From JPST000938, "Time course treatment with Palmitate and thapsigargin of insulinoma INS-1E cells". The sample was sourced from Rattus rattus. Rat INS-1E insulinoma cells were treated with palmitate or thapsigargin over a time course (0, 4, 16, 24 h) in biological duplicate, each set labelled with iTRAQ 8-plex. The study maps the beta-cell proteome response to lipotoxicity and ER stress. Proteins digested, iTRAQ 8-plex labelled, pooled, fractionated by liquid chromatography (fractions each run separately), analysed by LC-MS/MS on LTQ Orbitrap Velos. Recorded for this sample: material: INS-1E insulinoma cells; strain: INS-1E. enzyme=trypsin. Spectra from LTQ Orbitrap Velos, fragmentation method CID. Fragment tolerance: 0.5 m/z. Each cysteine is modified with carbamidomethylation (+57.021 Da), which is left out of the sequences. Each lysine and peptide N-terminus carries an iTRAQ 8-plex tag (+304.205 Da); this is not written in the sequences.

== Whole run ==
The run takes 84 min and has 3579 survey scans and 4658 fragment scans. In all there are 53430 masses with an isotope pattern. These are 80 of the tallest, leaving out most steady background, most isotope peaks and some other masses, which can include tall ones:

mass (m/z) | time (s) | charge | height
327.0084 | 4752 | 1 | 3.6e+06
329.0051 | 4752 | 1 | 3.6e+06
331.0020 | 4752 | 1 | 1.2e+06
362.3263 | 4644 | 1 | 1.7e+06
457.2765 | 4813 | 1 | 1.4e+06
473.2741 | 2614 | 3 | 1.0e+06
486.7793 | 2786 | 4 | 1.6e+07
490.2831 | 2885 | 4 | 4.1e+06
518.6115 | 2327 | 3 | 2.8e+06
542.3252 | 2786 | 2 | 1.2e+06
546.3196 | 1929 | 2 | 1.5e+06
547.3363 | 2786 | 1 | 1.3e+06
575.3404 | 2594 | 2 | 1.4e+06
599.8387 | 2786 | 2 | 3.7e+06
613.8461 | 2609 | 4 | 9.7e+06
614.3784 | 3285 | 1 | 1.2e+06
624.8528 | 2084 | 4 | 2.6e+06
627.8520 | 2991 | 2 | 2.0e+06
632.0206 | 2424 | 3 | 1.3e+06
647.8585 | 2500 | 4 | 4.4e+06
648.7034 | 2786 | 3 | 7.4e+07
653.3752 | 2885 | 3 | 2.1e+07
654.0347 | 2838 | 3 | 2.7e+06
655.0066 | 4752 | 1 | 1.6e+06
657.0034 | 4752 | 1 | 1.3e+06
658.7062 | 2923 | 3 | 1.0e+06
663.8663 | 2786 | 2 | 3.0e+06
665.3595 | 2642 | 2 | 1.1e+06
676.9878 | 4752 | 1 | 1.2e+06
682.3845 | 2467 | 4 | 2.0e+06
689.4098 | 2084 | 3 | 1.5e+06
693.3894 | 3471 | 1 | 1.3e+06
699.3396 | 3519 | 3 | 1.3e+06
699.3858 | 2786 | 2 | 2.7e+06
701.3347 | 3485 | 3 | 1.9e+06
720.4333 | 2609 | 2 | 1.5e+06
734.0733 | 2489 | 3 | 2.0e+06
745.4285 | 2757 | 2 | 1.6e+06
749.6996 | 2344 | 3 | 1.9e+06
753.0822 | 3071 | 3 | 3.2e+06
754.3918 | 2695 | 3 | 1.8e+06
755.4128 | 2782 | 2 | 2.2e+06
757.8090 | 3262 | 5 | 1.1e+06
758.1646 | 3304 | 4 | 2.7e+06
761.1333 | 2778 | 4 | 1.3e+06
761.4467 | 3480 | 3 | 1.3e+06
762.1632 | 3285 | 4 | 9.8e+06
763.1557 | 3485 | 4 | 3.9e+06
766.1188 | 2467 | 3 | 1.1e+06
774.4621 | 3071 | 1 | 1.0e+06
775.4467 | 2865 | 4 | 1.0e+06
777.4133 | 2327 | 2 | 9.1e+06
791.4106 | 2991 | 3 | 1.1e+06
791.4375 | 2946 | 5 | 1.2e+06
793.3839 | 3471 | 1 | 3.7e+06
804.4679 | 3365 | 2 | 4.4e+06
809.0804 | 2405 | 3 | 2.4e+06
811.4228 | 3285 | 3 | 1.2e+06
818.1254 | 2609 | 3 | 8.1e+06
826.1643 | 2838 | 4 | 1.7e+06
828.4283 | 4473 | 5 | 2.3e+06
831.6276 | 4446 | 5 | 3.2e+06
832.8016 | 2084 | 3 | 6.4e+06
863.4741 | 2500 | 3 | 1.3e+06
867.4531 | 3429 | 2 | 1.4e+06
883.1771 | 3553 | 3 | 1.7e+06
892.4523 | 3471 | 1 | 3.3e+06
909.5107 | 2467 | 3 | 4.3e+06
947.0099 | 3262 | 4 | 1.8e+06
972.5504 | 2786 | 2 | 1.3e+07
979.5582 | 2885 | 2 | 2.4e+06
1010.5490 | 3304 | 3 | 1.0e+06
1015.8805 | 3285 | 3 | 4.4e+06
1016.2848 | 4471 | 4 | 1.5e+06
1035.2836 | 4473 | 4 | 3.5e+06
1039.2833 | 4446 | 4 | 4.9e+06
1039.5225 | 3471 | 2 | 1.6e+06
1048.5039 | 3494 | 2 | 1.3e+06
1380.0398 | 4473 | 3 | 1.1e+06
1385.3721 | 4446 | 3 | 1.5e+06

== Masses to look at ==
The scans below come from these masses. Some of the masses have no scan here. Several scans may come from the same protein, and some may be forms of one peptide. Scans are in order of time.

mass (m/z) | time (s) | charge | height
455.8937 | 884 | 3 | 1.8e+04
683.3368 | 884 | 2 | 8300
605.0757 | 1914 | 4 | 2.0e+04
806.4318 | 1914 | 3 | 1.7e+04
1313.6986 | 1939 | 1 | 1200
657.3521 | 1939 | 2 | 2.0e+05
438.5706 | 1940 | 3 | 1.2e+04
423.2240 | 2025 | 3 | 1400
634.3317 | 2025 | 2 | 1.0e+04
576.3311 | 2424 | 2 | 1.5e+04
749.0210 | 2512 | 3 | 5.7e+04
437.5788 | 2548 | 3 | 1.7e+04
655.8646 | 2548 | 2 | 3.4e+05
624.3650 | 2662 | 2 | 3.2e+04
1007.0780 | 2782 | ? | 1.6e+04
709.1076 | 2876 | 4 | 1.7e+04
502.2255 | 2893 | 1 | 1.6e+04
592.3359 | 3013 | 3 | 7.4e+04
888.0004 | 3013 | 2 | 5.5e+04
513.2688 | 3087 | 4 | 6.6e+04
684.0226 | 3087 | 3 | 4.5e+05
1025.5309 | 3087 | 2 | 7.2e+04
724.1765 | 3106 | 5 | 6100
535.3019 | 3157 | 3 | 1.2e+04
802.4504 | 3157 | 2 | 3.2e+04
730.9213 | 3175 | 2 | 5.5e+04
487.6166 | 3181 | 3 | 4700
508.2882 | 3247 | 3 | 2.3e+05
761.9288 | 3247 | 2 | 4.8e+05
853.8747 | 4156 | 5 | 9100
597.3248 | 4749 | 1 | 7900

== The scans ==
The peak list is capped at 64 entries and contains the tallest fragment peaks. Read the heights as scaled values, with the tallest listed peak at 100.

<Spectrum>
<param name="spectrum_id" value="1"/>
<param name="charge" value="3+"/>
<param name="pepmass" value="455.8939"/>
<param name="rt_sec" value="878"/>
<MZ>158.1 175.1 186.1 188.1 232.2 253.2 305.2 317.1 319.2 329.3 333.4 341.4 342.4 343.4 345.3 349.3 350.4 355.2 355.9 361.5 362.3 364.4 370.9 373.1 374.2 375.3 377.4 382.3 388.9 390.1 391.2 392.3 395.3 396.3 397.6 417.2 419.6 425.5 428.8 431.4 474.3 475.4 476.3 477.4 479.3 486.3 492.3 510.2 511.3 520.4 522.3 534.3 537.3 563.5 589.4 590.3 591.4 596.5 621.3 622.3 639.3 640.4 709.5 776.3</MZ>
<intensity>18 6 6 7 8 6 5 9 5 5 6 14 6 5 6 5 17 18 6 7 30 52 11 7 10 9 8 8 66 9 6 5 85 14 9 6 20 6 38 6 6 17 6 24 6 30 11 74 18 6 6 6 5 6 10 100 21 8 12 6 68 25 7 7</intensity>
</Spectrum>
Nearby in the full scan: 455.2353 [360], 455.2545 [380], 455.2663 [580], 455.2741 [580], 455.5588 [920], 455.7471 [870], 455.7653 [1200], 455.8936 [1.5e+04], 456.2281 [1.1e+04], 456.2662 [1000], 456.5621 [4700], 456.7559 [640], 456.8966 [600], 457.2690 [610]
Candidate: GLDHEDYGR (confident)
Fragment assignments: b3 = 590.3; y3 = 395.3; y4 = 510.2; y5 = 639.3; y6^2 = 388.9; b4^2 = 364.4; b5^2 = 428.8; b6^2 = 486.3; b1 = 362.3; y5+i = 640.4; b6-H2O^2 = 477.4; b3+i = 591.4; y4+i = 511.3; b4-H2O^2 = 355.2; y1-NH3 = 158.1; b2 = 475.4; y3+i = 396.3; y5-H2O = 621.3; y2 = 232.2; b8^2 = 596.5; y6 = 776.3; y1 = 175.1; b2+i = 476.3; y5-H2O+i = 622.3

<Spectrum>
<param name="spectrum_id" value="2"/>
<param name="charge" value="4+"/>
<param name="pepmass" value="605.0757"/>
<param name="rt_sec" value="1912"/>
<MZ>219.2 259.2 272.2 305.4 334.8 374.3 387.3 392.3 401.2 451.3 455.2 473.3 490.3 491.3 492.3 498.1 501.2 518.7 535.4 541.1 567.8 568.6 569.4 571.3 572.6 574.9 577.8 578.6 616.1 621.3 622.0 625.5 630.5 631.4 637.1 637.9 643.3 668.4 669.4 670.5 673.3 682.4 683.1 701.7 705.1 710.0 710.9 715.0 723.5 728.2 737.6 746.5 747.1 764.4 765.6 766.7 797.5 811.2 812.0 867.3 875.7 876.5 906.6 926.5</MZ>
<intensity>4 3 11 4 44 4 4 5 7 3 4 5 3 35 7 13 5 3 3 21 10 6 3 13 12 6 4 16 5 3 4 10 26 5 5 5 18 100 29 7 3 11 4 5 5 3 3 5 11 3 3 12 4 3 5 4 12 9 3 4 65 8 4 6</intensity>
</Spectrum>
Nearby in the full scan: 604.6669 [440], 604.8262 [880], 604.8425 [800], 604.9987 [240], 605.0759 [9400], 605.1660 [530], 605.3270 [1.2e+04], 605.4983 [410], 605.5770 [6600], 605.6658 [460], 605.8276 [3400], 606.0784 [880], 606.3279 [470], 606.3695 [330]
Candidate: SVPNKDNQEEPGLEPR (confident)
Fragment assignments: y6 = 668.4; b10^2 = 875.7; y6^2 = 334.8; b2 = 491.3; y6+i = 669.4; y14^3 = 643.3; y5 = 571.3; y7 = 797.5; b8^2 = 746.5; b7^2 = 682.4; y2 = 272.2; b6^2 = 625.5; b5^2 = 567.8; b9^2 = 811.2; b2+i = 492.3; y3 = 401.2; y8 = 926.5; b1 = 392.3; b2-H2O = 473.3

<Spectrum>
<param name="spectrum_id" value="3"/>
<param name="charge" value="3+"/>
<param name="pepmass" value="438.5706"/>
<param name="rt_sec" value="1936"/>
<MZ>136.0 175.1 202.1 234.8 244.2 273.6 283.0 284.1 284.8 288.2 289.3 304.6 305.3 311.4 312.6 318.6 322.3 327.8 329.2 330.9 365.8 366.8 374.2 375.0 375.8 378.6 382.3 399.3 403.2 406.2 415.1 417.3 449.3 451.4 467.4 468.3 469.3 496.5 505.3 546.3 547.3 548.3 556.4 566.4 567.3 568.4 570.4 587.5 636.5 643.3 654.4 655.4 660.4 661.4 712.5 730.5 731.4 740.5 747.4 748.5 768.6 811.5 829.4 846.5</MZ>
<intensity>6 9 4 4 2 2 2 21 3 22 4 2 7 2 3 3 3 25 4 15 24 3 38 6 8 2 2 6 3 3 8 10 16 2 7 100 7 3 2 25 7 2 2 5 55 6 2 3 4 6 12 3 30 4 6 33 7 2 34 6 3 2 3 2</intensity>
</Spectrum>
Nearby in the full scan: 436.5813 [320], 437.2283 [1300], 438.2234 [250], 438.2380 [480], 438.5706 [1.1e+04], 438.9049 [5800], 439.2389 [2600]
Candidate: YVSNEELR (confident)
Fragment assignments: b1 = 468.3; b2 = 567.3; y6^2 = 374.2; y6 = 747.4; y5 = 660.4; y4 = 546.3; b3^2 = 327.8; y2 = 288.2; b2^2 = 284.1; b5^2 = 449.3; y5^2 = 330.9; b3 = 654.4; y3 = 417.3; y1 = 175.1; y7-NH3^2 or y7-H2O^2 = 415.1; b1+i = 469.3; y4+i = 547.3; b2+i = 568.4; imm(Y) = 136.0; y6+i = 748.5; y3-H2O = 399.3; y5+i = 661.4; b3+i = 655.4; b4 = 768.6; y7 = 846.5

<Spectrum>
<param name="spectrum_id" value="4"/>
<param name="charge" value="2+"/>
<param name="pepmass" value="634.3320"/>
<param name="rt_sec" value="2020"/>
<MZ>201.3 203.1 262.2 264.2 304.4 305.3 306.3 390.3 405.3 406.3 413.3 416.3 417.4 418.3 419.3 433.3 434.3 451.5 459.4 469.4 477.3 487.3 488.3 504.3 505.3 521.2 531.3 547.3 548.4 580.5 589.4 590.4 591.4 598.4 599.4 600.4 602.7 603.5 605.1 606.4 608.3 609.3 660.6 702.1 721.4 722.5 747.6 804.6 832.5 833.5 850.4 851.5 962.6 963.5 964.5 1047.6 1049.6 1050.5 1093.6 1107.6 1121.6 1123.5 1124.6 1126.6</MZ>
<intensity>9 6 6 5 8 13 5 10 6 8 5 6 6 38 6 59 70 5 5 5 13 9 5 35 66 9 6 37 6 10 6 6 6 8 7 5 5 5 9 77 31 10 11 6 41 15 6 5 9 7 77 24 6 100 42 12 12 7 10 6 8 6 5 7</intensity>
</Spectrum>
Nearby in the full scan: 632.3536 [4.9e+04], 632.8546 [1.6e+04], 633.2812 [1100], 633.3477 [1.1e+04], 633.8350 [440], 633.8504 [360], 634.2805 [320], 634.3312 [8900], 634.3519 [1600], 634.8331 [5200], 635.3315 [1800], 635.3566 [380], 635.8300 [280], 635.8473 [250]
Candidate: IELSGCER (confident)
Fragment assignments: y7 = 850.4; y6 = 721.4; b1 = 418.3; b2 = 547.3; y4-NH3 = 504.3; y5 = 608.3; y7+i = 851.5; y6+i = 722.5; b3 = 660.6; y5+i = 609.3; a1 = 390.3; b7 = 1093.6; y7-H2O = 832.5; y4 = 521.2; y5-H2O = 590.4; b2+i = 548.4; b4 = 747.6; b1+i = 419.3; b5 = 804.6

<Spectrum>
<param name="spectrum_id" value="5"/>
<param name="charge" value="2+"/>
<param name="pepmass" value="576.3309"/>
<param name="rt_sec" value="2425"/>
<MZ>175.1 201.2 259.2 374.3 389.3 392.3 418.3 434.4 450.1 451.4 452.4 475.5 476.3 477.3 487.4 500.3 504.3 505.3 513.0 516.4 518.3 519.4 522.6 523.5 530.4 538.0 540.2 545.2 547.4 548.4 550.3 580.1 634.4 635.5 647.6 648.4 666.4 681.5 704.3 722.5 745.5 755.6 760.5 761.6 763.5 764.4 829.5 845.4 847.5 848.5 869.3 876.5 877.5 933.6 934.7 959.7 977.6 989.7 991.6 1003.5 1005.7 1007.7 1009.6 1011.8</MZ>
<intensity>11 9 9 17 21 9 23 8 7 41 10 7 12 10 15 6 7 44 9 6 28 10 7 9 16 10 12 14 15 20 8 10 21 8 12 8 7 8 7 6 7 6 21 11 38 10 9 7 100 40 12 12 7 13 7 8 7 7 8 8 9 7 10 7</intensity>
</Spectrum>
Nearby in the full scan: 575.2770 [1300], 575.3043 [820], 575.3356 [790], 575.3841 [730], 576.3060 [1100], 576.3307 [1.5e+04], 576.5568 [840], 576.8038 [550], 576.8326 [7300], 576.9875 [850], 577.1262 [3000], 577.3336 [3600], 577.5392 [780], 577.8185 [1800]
Candidate: SLEELTR (confident)
Fragment assignments: b2 = 505.3; b4 = 763.5; y4 = 518.3; b3 = 634.4; y6 = 760.5; y3 = 389.3; b2-H2O = 487.4; b5 = 876.5; y1 = 175.1; y6+i = 761.6; b4+i = 764.4; y4+i = 519.4; b1 = 392.3; y2-NH3 = 259.2; b3+i = 635.5; b6-H2O = 959.7; b4-H2O = 745.5; b5+i = 877.5; b6 = 977.6; y4-H2O = 500.3

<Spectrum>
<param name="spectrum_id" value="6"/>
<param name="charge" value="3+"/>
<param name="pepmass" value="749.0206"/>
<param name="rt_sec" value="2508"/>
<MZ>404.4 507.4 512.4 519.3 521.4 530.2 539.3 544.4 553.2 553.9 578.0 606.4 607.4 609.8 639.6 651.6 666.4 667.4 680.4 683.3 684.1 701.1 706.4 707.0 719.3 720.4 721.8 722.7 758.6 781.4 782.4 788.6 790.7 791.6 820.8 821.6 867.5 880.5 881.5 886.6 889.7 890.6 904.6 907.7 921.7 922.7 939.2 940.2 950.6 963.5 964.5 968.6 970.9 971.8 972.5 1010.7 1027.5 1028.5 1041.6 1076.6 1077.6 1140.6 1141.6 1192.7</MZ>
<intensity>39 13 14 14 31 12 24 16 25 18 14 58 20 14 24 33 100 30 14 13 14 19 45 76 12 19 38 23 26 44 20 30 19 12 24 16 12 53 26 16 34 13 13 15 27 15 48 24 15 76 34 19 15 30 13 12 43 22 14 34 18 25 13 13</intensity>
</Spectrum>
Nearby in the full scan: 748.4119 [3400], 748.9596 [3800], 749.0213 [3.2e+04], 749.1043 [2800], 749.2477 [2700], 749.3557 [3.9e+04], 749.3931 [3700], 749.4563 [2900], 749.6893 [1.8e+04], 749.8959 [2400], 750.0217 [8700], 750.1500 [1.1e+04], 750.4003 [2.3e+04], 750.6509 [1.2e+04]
Candidate: VSDNM[Oxidation]THLM[Oxidation]VDFSQER (confident)
Fragment assignments: y5 = 666.4; b3 = 606.4; y7 = 880.5; y6 = 781.4; y8 = 1027.5; b1 = 404.4; y5+i = 667.4; b14^2 = 971.8; y15^2 = 921.7; y7+i = 881.5; y9 = 1140.6; y10^2 = 639.6; y13^2 = 820.8; y8+i = 1028.5; y6+i = 782.4; b3+i = 607.4; b4 = 720.4; b6 = 968.6; b11^2 = 790.7; b13^2 = 907.7; y4 = 519.3; b8^2 = 609.8; y9+i = 1141.6; b5 = 867.5

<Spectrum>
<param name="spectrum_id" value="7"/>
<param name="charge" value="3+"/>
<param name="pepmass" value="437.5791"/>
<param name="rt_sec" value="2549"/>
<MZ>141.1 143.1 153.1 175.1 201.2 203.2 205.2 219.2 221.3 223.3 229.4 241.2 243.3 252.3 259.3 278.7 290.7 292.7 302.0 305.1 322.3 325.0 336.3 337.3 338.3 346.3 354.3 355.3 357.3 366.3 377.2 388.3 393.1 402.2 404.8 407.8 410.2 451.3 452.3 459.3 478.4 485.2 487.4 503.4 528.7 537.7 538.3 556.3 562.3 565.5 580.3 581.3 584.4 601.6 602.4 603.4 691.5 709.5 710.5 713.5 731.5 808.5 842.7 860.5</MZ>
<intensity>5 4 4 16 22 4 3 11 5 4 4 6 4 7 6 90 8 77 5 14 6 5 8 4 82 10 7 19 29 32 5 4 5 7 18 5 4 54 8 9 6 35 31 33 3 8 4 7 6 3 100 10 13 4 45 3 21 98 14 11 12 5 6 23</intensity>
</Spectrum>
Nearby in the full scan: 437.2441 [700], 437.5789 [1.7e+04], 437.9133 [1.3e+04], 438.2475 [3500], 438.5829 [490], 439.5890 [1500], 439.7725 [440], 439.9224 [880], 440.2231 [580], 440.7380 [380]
Candidate: PTVEELYR (confident)
Fragment assignments: y4 = 580.3; y5 = 709.5; y2 = 338.3; y3 = 451.3; b3 = 602.4; b2 = 503.4; b4^2 = 366.3; b6^2 = 487.4; b4-H2O^2 = 357.3; b5 = 860.5; y5^2 = 355.3; y6^2 = 404.8; y1 = 175.1; y5+i = 710.5; b3-H2O = 584.4; b4 = 731.5; b4-H2O = 713.5; y5-H2O^2 = 346.3; y4+i = 581.3; y4^2 = 290.7; y3+i = 452.3; y6 = 808.5; b3+i = 603.4

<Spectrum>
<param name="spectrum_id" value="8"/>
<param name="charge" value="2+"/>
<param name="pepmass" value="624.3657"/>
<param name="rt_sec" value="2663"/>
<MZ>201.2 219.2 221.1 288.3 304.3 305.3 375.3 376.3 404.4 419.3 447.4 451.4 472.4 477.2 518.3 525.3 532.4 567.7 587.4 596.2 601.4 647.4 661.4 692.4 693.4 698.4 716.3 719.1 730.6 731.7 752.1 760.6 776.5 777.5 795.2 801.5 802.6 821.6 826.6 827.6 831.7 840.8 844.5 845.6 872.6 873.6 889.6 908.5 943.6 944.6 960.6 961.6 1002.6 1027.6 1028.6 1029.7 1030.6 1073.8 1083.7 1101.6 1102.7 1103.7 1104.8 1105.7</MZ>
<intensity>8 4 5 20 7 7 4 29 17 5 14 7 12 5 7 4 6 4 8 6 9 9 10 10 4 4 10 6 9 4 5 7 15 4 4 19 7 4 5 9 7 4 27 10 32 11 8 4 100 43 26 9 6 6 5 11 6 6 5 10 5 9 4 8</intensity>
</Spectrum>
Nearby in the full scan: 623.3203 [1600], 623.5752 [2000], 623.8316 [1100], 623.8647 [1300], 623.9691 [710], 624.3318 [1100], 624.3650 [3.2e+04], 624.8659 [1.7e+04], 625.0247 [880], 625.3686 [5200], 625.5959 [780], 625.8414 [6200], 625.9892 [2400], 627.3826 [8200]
Candidate: AAAEELLAR (confident)
Fragment assignments: y8 = 872.6; b1 = 376.3; y7 = 801.5; b5 = 776.5; b2 = 447.4; y4 = 472.4; y8+i = 873.6; b4 = 647.4; y6 = 730.6; y5 = 601.4; b6 = 889.6; y7+i = 802.6; b3 = 518.3; b7 = 1002.6; b8 = 1073.8; a2 = 419.3; b5+i = 777.5; y6+i = 731.7

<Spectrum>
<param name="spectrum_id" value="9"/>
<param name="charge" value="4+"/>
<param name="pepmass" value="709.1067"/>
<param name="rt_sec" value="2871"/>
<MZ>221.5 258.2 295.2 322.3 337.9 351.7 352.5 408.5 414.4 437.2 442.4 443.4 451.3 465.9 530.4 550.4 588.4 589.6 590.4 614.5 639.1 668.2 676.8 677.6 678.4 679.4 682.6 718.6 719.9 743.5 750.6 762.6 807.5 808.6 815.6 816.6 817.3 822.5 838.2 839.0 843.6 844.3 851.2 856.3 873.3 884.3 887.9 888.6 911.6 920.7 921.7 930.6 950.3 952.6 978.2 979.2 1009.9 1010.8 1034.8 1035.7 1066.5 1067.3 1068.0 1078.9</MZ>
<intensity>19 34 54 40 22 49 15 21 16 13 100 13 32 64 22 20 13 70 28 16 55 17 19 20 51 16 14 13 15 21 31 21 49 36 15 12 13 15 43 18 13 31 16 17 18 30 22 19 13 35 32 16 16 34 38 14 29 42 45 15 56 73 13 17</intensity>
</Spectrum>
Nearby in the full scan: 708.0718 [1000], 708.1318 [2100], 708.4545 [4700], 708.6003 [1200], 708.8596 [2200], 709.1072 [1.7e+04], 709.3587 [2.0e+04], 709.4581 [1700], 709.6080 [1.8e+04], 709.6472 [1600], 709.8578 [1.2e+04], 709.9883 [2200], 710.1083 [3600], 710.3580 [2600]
Candidate: HFILDECDKM[Oxidation]LEQLDM[Oxidation]R (confident)
Fragment assignments: b1 = 442.4; b2 = 589.6; b5^2 = 465.9; y14^2 = 1066.5; b10^3 = 639.1; b2^2 = 295.2; y5 = 678.4; b3^2 = 351.7; y6 = 807.5; b15^3 = 838.2; y2 = 322.3; y7 = 920.7; y12^2 = 952.6; y9^2 = 750.6; b9^2 = 884.3; b2+i = 590.4; b6^2 = 530.4; b4^2 = 408.5; y4 = 550.4; b11^3 = 676.8; b8^2 = 668.2; b12^2 = 1078.9; a1 = 414.4; b5 = 930.6; y5+i = 679.4; b4 = 815.6; y3 = 437.2; b1+i = 443.4

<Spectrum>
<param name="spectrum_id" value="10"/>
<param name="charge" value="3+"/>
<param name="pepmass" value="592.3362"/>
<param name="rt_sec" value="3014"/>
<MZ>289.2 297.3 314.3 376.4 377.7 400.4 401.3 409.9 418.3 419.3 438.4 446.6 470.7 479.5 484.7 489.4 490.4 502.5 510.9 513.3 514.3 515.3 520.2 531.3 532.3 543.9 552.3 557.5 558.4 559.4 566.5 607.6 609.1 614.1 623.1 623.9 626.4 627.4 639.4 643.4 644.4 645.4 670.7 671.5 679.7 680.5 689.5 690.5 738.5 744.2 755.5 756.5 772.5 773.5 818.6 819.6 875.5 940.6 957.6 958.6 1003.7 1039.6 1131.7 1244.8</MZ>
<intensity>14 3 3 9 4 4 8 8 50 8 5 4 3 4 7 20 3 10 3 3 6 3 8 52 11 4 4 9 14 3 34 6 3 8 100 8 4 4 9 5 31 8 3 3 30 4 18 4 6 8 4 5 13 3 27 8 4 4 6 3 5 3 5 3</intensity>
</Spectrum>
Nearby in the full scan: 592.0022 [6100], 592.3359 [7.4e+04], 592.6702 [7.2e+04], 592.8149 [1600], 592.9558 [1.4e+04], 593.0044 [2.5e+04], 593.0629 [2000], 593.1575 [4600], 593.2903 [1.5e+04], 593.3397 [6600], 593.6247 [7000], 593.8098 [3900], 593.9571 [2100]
Candidate: ALSLEGQQLIENR (confident)
Fragment assignments: b9^2 = 623.1; y4 = 531.3; y3 = 418.3; b8^2 = 566.5; y5 = 644.4; b10^2 = 679.7; b5 = 818.6; b2 = 489.4; b4 = 689.5; b3-H2O = 558.4; y2 = 289.2; y6 = 772.5; y4+i = 532.3; b7^2 = 502.5; b8-H2O^2 = 557.5; b1 = 376.4; y5+i = 645.4; y3-NH3 = 401.3; b5+i = 819.6; b11^2 = 744.2; y3+i = 419.3; y8 = 957.6; y4-NH3 = 514.3; b8 = 1131.7; b6^2 = 438.4; b7 = 1003.7; y8^2 = 479.5; y3-H2O = 400.4; y8-NH3 = 940.6; b6 = 875.5; y5-NH3 = 627.4; y5-H2O = 626.4; y9^2 = 543.9; b4+i = 690.5; y6-NH3 = 755.5; y6+i = 773.5; b2+i = 490.4; b3-H2O+i = 559.4; b9 = 1244.8; y4-H2O = 513.3; y8+i = 958.6

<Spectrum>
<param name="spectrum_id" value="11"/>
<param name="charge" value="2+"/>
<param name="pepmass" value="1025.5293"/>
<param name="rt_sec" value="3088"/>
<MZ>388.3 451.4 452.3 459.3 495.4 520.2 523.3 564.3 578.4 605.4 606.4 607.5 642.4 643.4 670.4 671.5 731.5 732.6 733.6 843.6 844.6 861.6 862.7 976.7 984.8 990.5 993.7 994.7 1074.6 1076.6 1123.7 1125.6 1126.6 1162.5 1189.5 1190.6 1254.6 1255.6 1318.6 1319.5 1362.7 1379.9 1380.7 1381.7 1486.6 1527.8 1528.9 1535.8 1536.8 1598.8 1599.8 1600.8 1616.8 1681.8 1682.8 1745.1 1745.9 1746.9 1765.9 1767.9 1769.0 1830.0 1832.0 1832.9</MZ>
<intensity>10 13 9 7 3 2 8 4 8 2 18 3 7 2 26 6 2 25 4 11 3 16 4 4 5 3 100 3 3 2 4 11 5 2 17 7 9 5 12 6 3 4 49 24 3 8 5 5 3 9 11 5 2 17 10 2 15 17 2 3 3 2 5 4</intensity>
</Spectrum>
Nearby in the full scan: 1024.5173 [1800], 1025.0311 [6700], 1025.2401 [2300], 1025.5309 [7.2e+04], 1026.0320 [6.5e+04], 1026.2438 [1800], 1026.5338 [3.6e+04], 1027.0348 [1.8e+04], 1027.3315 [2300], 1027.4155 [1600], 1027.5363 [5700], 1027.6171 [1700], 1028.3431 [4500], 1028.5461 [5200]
Candidate: M[Oxidation]AFPCFDEPALK (confident)
Fragment assignments: y9 = 1380.7; b3 = 670.4; y4 = 732.6; y9+i = 1381.7; b7 = 1189.5; y5 = 861.6; y1 = 451.4; b8 = 1318.6; y5-H2O = 843.6; b11 = 1599.8; b1 = 452.3; y11 = 1598.8; b2 = 523.3; y10 = 1527.8; b7+i = 1190.6; b3+i = 671.5; b8+i = 1319.5; y10+i = 1528.9; b11+i = 1600.8; y4+i = 733.6; y2 = 564.3; y5+i = 862.7; y6 = 976.7; y7 = 1123.7; a2 = 495.4; b10 = 1486.6; b6 = 1074.6; y9-H2O = 1362.7

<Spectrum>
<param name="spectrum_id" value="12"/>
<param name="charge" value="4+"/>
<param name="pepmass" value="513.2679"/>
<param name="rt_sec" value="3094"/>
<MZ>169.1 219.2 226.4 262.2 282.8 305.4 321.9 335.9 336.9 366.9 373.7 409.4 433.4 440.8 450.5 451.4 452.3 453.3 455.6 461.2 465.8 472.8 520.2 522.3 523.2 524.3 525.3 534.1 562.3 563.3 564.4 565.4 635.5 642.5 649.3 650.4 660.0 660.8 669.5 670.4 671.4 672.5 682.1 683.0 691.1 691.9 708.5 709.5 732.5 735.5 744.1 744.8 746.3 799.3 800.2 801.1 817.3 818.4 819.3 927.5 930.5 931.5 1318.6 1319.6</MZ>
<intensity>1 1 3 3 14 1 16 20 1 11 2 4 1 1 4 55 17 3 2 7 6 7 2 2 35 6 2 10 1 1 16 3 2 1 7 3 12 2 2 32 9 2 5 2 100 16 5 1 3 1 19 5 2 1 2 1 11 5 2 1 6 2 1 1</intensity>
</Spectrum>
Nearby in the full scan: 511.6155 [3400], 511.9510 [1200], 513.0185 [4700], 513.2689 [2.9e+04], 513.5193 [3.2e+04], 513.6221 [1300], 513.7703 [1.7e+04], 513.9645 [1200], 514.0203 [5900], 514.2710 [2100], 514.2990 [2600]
The same neutral mass as scan 11, at another charge and at about the same time. Recurring here: scan 11's b2, b3, b8, y1, y2 and y4.
Candidate: M[Oxidation]AFPCFDEPALK (confident)
Fragment assignments: y9^2 = 691.1; y1 = 451.4; b2 = 523.2; b3 = 670.4; b3^2 = 335.9; b10^2 = 744.1; y2 = 564.4; y2^2 = 282.8; b8^2 = 660.0; y4^2 = 366.9; b3+i = 671.4; b2+i = 524.3; b9^2 = 708.5; b2^2 = 262.2; y2+i = 565.4; y1^2 = 226.4; y4 = 732.5; b8+i = 1319.6; b8 = 1318.6

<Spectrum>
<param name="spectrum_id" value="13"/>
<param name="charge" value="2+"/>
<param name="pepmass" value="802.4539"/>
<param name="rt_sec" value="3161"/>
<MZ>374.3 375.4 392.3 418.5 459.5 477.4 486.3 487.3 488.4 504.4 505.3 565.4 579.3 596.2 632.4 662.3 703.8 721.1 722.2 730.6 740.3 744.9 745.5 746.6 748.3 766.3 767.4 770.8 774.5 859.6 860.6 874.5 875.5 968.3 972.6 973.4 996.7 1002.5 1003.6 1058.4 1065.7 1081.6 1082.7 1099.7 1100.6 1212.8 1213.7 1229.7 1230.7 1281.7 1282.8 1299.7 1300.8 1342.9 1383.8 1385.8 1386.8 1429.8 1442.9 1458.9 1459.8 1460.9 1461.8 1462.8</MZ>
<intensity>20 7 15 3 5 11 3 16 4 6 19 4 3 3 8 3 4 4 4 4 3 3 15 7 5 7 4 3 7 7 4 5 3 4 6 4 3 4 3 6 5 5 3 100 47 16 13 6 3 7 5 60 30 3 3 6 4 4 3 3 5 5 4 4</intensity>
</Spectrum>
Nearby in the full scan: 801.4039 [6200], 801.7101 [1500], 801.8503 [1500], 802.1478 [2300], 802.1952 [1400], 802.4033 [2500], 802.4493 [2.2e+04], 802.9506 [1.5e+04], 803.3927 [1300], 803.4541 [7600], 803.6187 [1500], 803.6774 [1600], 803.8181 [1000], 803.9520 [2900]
Candidate: SLPQELQELSR (confident)
Fragment assignments: y9 = 1099.7; b2 = 505.3; b2-H2O or y4-NH3 = 487.3; y10 = 1212.8; y6 = 745.5; b1 = 392.3; y10+i = 1213.7; a2 = 477.4; y5 = 632.4; b5 = 859.6; y6+i = 746.6; b8 = 1229.7; b6 = 972.6; y4 = 504.4; y7 = 874.5; y9-H2O = 1081.6; b5+i = 860.6; y8 = 1002.5; b4 = 730.6; b6+i = 973.4; b10 = 1429.8; y7+i = 875.5; y4-H2O = 486.3; b9 = 1342.9; b8+i = 1230.7; y8+i = 1003.6

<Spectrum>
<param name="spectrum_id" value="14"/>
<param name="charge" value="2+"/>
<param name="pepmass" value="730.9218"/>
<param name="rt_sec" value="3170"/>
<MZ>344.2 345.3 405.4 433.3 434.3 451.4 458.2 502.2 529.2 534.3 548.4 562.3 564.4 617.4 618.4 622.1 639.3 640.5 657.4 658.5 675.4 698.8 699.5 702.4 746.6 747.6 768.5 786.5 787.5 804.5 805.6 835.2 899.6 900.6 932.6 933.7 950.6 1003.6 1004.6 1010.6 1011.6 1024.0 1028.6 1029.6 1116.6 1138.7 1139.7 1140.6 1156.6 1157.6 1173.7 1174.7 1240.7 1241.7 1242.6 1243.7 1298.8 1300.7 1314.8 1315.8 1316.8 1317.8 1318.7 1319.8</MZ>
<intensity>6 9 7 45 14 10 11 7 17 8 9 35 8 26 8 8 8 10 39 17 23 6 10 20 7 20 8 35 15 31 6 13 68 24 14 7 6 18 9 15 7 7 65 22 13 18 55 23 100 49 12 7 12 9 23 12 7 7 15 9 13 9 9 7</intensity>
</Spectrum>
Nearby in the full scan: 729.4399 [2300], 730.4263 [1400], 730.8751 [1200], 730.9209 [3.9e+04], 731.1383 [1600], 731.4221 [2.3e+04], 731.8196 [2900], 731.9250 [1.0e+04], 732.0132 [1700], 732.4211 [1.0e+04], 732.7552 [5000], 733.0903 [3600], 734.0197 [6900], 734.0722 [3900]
Candidate: QELEQALGIR (confident)
Fragment assignments: b8-NH3 = 1156.6; y8 = 899.6; y9 = 1028.6; b8-NH3+i = 1157.6; b1 = 433.3; y6 = 657.4; b2 = 562.3; y7 = 786.5; b4 = 804.5; y8+i = 900.6; b3 = 675.4; y9+i = 1029.6; b6 = 1003.6; y5 = 529.2; y9-H2O = 1010.6; b1+i = 434.3; b5 = 932.6; b7 = 1116.6; b8 = 1173.7; y6-NH3 = 640.5; y3 = 345.3; b6+i = 1004.6; a2 = 534.3; y6-H2O = 639.3; y7-H2O = 768.5; b5+i = 933.7; a1 = 405.4; b8+i = 1174.7; b4+i = 805.6

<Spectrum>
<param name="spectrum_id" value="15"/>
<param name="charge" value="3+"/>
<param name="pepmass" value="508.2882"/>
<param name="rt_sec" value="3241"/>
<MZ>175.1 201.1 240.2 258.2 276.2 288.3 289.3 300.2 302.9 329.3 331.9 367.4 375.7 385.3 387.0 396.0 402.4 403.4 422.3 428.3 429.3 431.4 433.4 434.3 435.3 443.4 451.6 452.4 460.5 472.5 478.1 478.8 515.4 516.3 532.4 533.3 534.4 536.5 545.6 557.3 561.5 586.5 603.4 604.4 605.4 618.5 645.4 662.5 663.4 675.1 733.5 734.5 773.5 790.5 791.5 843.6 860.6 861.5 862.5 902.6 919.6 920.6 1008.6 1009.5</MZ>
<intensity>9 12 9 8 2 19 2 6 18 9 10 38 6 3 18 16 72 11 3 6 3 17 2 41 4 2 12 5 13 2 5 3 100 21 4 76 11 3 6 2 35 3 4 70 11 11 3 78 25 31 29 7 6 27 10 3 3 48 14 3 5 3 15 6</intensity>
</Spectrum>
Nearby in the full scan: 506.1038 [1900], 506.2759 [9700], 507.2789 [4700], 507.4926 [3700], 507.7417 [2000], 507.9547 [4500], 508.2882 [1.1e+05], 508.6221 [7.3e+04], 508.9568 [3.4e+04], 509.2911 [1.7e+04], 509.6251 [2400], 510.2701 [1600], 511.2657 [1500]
Candidate: EVAEQFLNIR (confident)
Fragment assignments: y4 = 515.4; y5 = 662.5; b2 = 533.3; y3 = 402.4; b3 = 604.4; b5 = 861.5; b1 = 434.3; b4^2 = 367.4; b7^2 = 561.5; b9^2 = 675.1; b4 = 733.5; y6 = 790.5; y5+i = 663.4; y4+i = 516.3; y2 = 288.3; b3^2 = 302.9; b5^2 = 431.4; y6^2 = 396.0; b6 = 1008.6; b5+i = 862.5; y7^2 = 460.5; y3+i = 403.4; b2+i = 534.4; b8^2 = 618.5; b3+i = 605.4; y5^2 = 331.9; y6+i = 791.5; y1 = 175.1; y4^2 = 258.2; b4+i = 734.5; b6+i = 1009.5; y7 = 919.6; b1+i = 435.3; y7-NH3 = 902.6; y3-NH3 = 385.3; b5-H2O^2 = 422.3; y5-NH3 = 645.4; b5-H2O = 843.6; y7+i = 920.6; b3-H2O = 586.5

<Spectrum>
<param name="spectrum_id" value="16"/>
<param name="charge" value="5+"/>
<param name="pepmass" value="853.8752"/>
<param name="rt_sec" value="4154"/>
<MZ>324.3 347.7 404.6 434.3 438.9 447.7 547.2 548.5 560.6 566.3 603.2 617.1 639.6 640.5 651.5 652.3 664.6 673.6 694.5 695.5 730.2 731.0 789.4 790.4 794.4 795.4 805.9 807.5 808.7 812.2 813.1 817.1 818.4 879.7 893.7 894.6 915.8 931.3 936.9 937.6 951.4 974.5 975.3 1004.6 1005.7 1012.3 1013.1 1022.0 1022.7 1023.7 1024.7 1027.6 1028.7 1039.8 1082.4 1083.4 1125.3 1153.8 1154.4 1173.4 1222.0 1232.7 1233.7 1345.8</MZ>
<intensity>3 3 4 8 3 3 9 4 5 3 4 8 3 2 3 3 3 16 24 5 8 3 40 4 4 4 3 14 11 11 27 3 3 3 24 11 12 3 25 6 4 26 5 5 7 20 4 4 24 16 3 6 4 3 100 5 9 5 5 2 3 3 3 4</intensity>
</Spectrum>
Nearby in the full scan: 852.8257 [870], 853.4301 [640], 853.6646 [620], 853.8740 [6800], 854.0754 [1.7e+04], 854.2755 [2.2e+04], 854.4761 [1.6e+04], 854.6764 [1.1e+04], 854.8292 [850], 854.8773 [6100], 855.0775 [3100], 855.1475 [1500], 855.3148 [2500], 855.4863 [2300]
Candidate: EIFLSQPILLELEAPLKICGDIHGQYYDLLR (probable)
Fragment assignments: y25^3 = 1082.4; y17^3 = 789.4; y18^3 = 813.1; y22^3 = 974.5; y21^3 = 936.9; b3 = 694.5; y20^3 = 893.7; b6 = 1022.7; y23^3 = 1012.3; b6+i = 1023.7; b9^2 = 673.6; b4 = 807.5; b13^2 = 915.8; b8^2 = 617.1; b1 = 434.3; y8 = 1027.6; b3+i = 695.5; b6-H2O = 1004.6; y8+i = 1028.7; b9 = 1345.8; b8 = 1232.7

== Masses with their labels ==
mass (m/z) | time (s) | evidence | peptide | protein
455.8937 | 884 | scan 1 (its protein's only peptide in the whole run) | GLDHEDYGR | Tjp2 (rests on one peptide)
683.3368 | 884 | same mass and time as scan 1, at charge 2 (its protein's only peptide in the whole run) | GLDHEDYGR | Tjp2 (rests on one peptide)
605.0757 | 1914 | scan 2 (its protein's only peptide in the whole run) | SVPNKDNQEEPGLEPR | Zmpste24 (rests on one peptide)
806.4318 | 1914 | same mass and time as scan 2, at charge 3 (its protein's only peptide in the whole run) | SVPNKDNQEEPGLEPR | Zmpste24 (rests on one peptide)
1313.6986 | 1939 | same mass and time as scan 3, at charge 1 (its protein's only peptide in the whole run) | YVSNEELR | Eef1g (rests on one peptide)
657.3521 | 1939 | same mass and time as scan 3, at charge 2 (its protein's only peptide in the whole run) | YVSNEELR | Eef1g (rests on one peptide)
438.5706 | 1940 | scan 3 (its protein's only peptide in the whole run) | YVSNEELR | Eef1g (rests on one peptide)
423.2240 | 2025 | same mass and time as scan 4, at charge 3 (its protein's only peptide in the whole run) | IELSGCER | Mgmt (rests on one peptide)
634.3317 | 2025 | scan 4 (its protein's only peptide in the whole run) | IELSGCER | Mgmt (rests on one peptide)
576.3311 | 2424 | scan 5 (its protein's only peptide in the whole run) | SLEELTR | Lpcat4 (rests on one peptide)
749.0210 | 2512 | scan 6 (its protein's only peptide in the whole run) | VSDNM[Oxidation]THLM[Oxidation]VDFSQER | Fsd1l (rests on one peptide)
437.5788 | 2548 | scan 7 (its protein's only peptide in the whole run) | PTVEELYR | Api5 (rests on one peptide)
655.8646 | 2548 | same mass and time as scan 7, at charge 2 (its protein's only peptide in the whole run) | PTVEELYR | Api5 (rests on one peptide)
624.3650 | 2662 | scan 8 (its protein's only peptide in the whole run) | AAAEELLAR | Inppl1 (rests on one peptide)
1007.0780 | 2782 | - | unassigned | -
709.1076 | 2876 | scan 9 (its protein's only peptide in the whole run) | HFILDECDKM[Oxidation]LEQLDM[Oxidation]R | Ddx39b (rests on one peptide)
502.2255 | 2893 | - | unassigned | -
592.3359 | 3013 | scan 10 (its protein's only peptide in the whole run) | ALSLEGQQLIENR | Mcf2l (rests on one peptide)
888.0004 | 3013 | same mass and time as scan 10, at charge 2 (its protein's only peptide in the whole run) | ALSLEGQQLIENR | Mcf2l (rests on one peptide)
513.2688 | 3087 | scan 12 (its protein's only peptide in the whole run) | M[Oxidation]AFPCFDEPALK | Erap1 (rests on one peptide)
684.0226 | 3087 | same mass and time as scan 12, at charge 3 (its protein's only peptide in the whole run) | M[Oxidation]AFPCFDEPALK | Erap1 (rests on one peptide)
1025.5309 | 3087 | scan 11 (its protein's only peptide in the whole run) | M[Oxidation]AFPCFDEPALK | Erap1 (rests on one peptide)
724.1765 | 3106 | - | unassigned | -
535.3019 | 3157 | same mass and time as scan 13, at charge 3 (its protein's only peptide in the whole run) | SLPQELQELSR | Nop14 (rests on one peptide)
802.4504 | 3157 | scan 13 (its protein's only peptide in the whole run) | SLPQELQELSR | Nop14 (rests on one peptide)
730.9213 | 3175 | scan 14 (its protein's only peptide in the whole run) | QELEQALGIR | Smarcd1 (rests on one peptide)
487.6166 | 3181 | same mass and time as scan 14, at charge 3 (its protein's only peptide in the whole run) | QELEQALGIR | Smarcd1 (rests on one peptide)
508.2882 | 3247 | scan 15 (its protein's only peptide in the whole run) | EVAEQFLNIR | Uqcrc2 (rests on one peptide)
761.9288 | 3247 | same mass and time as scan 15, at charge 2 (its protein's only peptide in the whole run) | EVAEQFLNIR | Uqcrc2 (rests on one peptide)
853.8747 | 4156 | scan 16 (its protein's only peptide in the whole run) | EIFLSQPILLELEAPLKICGDIHGQYYDLLR | Ppp1cc (or a close relative) (rests on one peptide)
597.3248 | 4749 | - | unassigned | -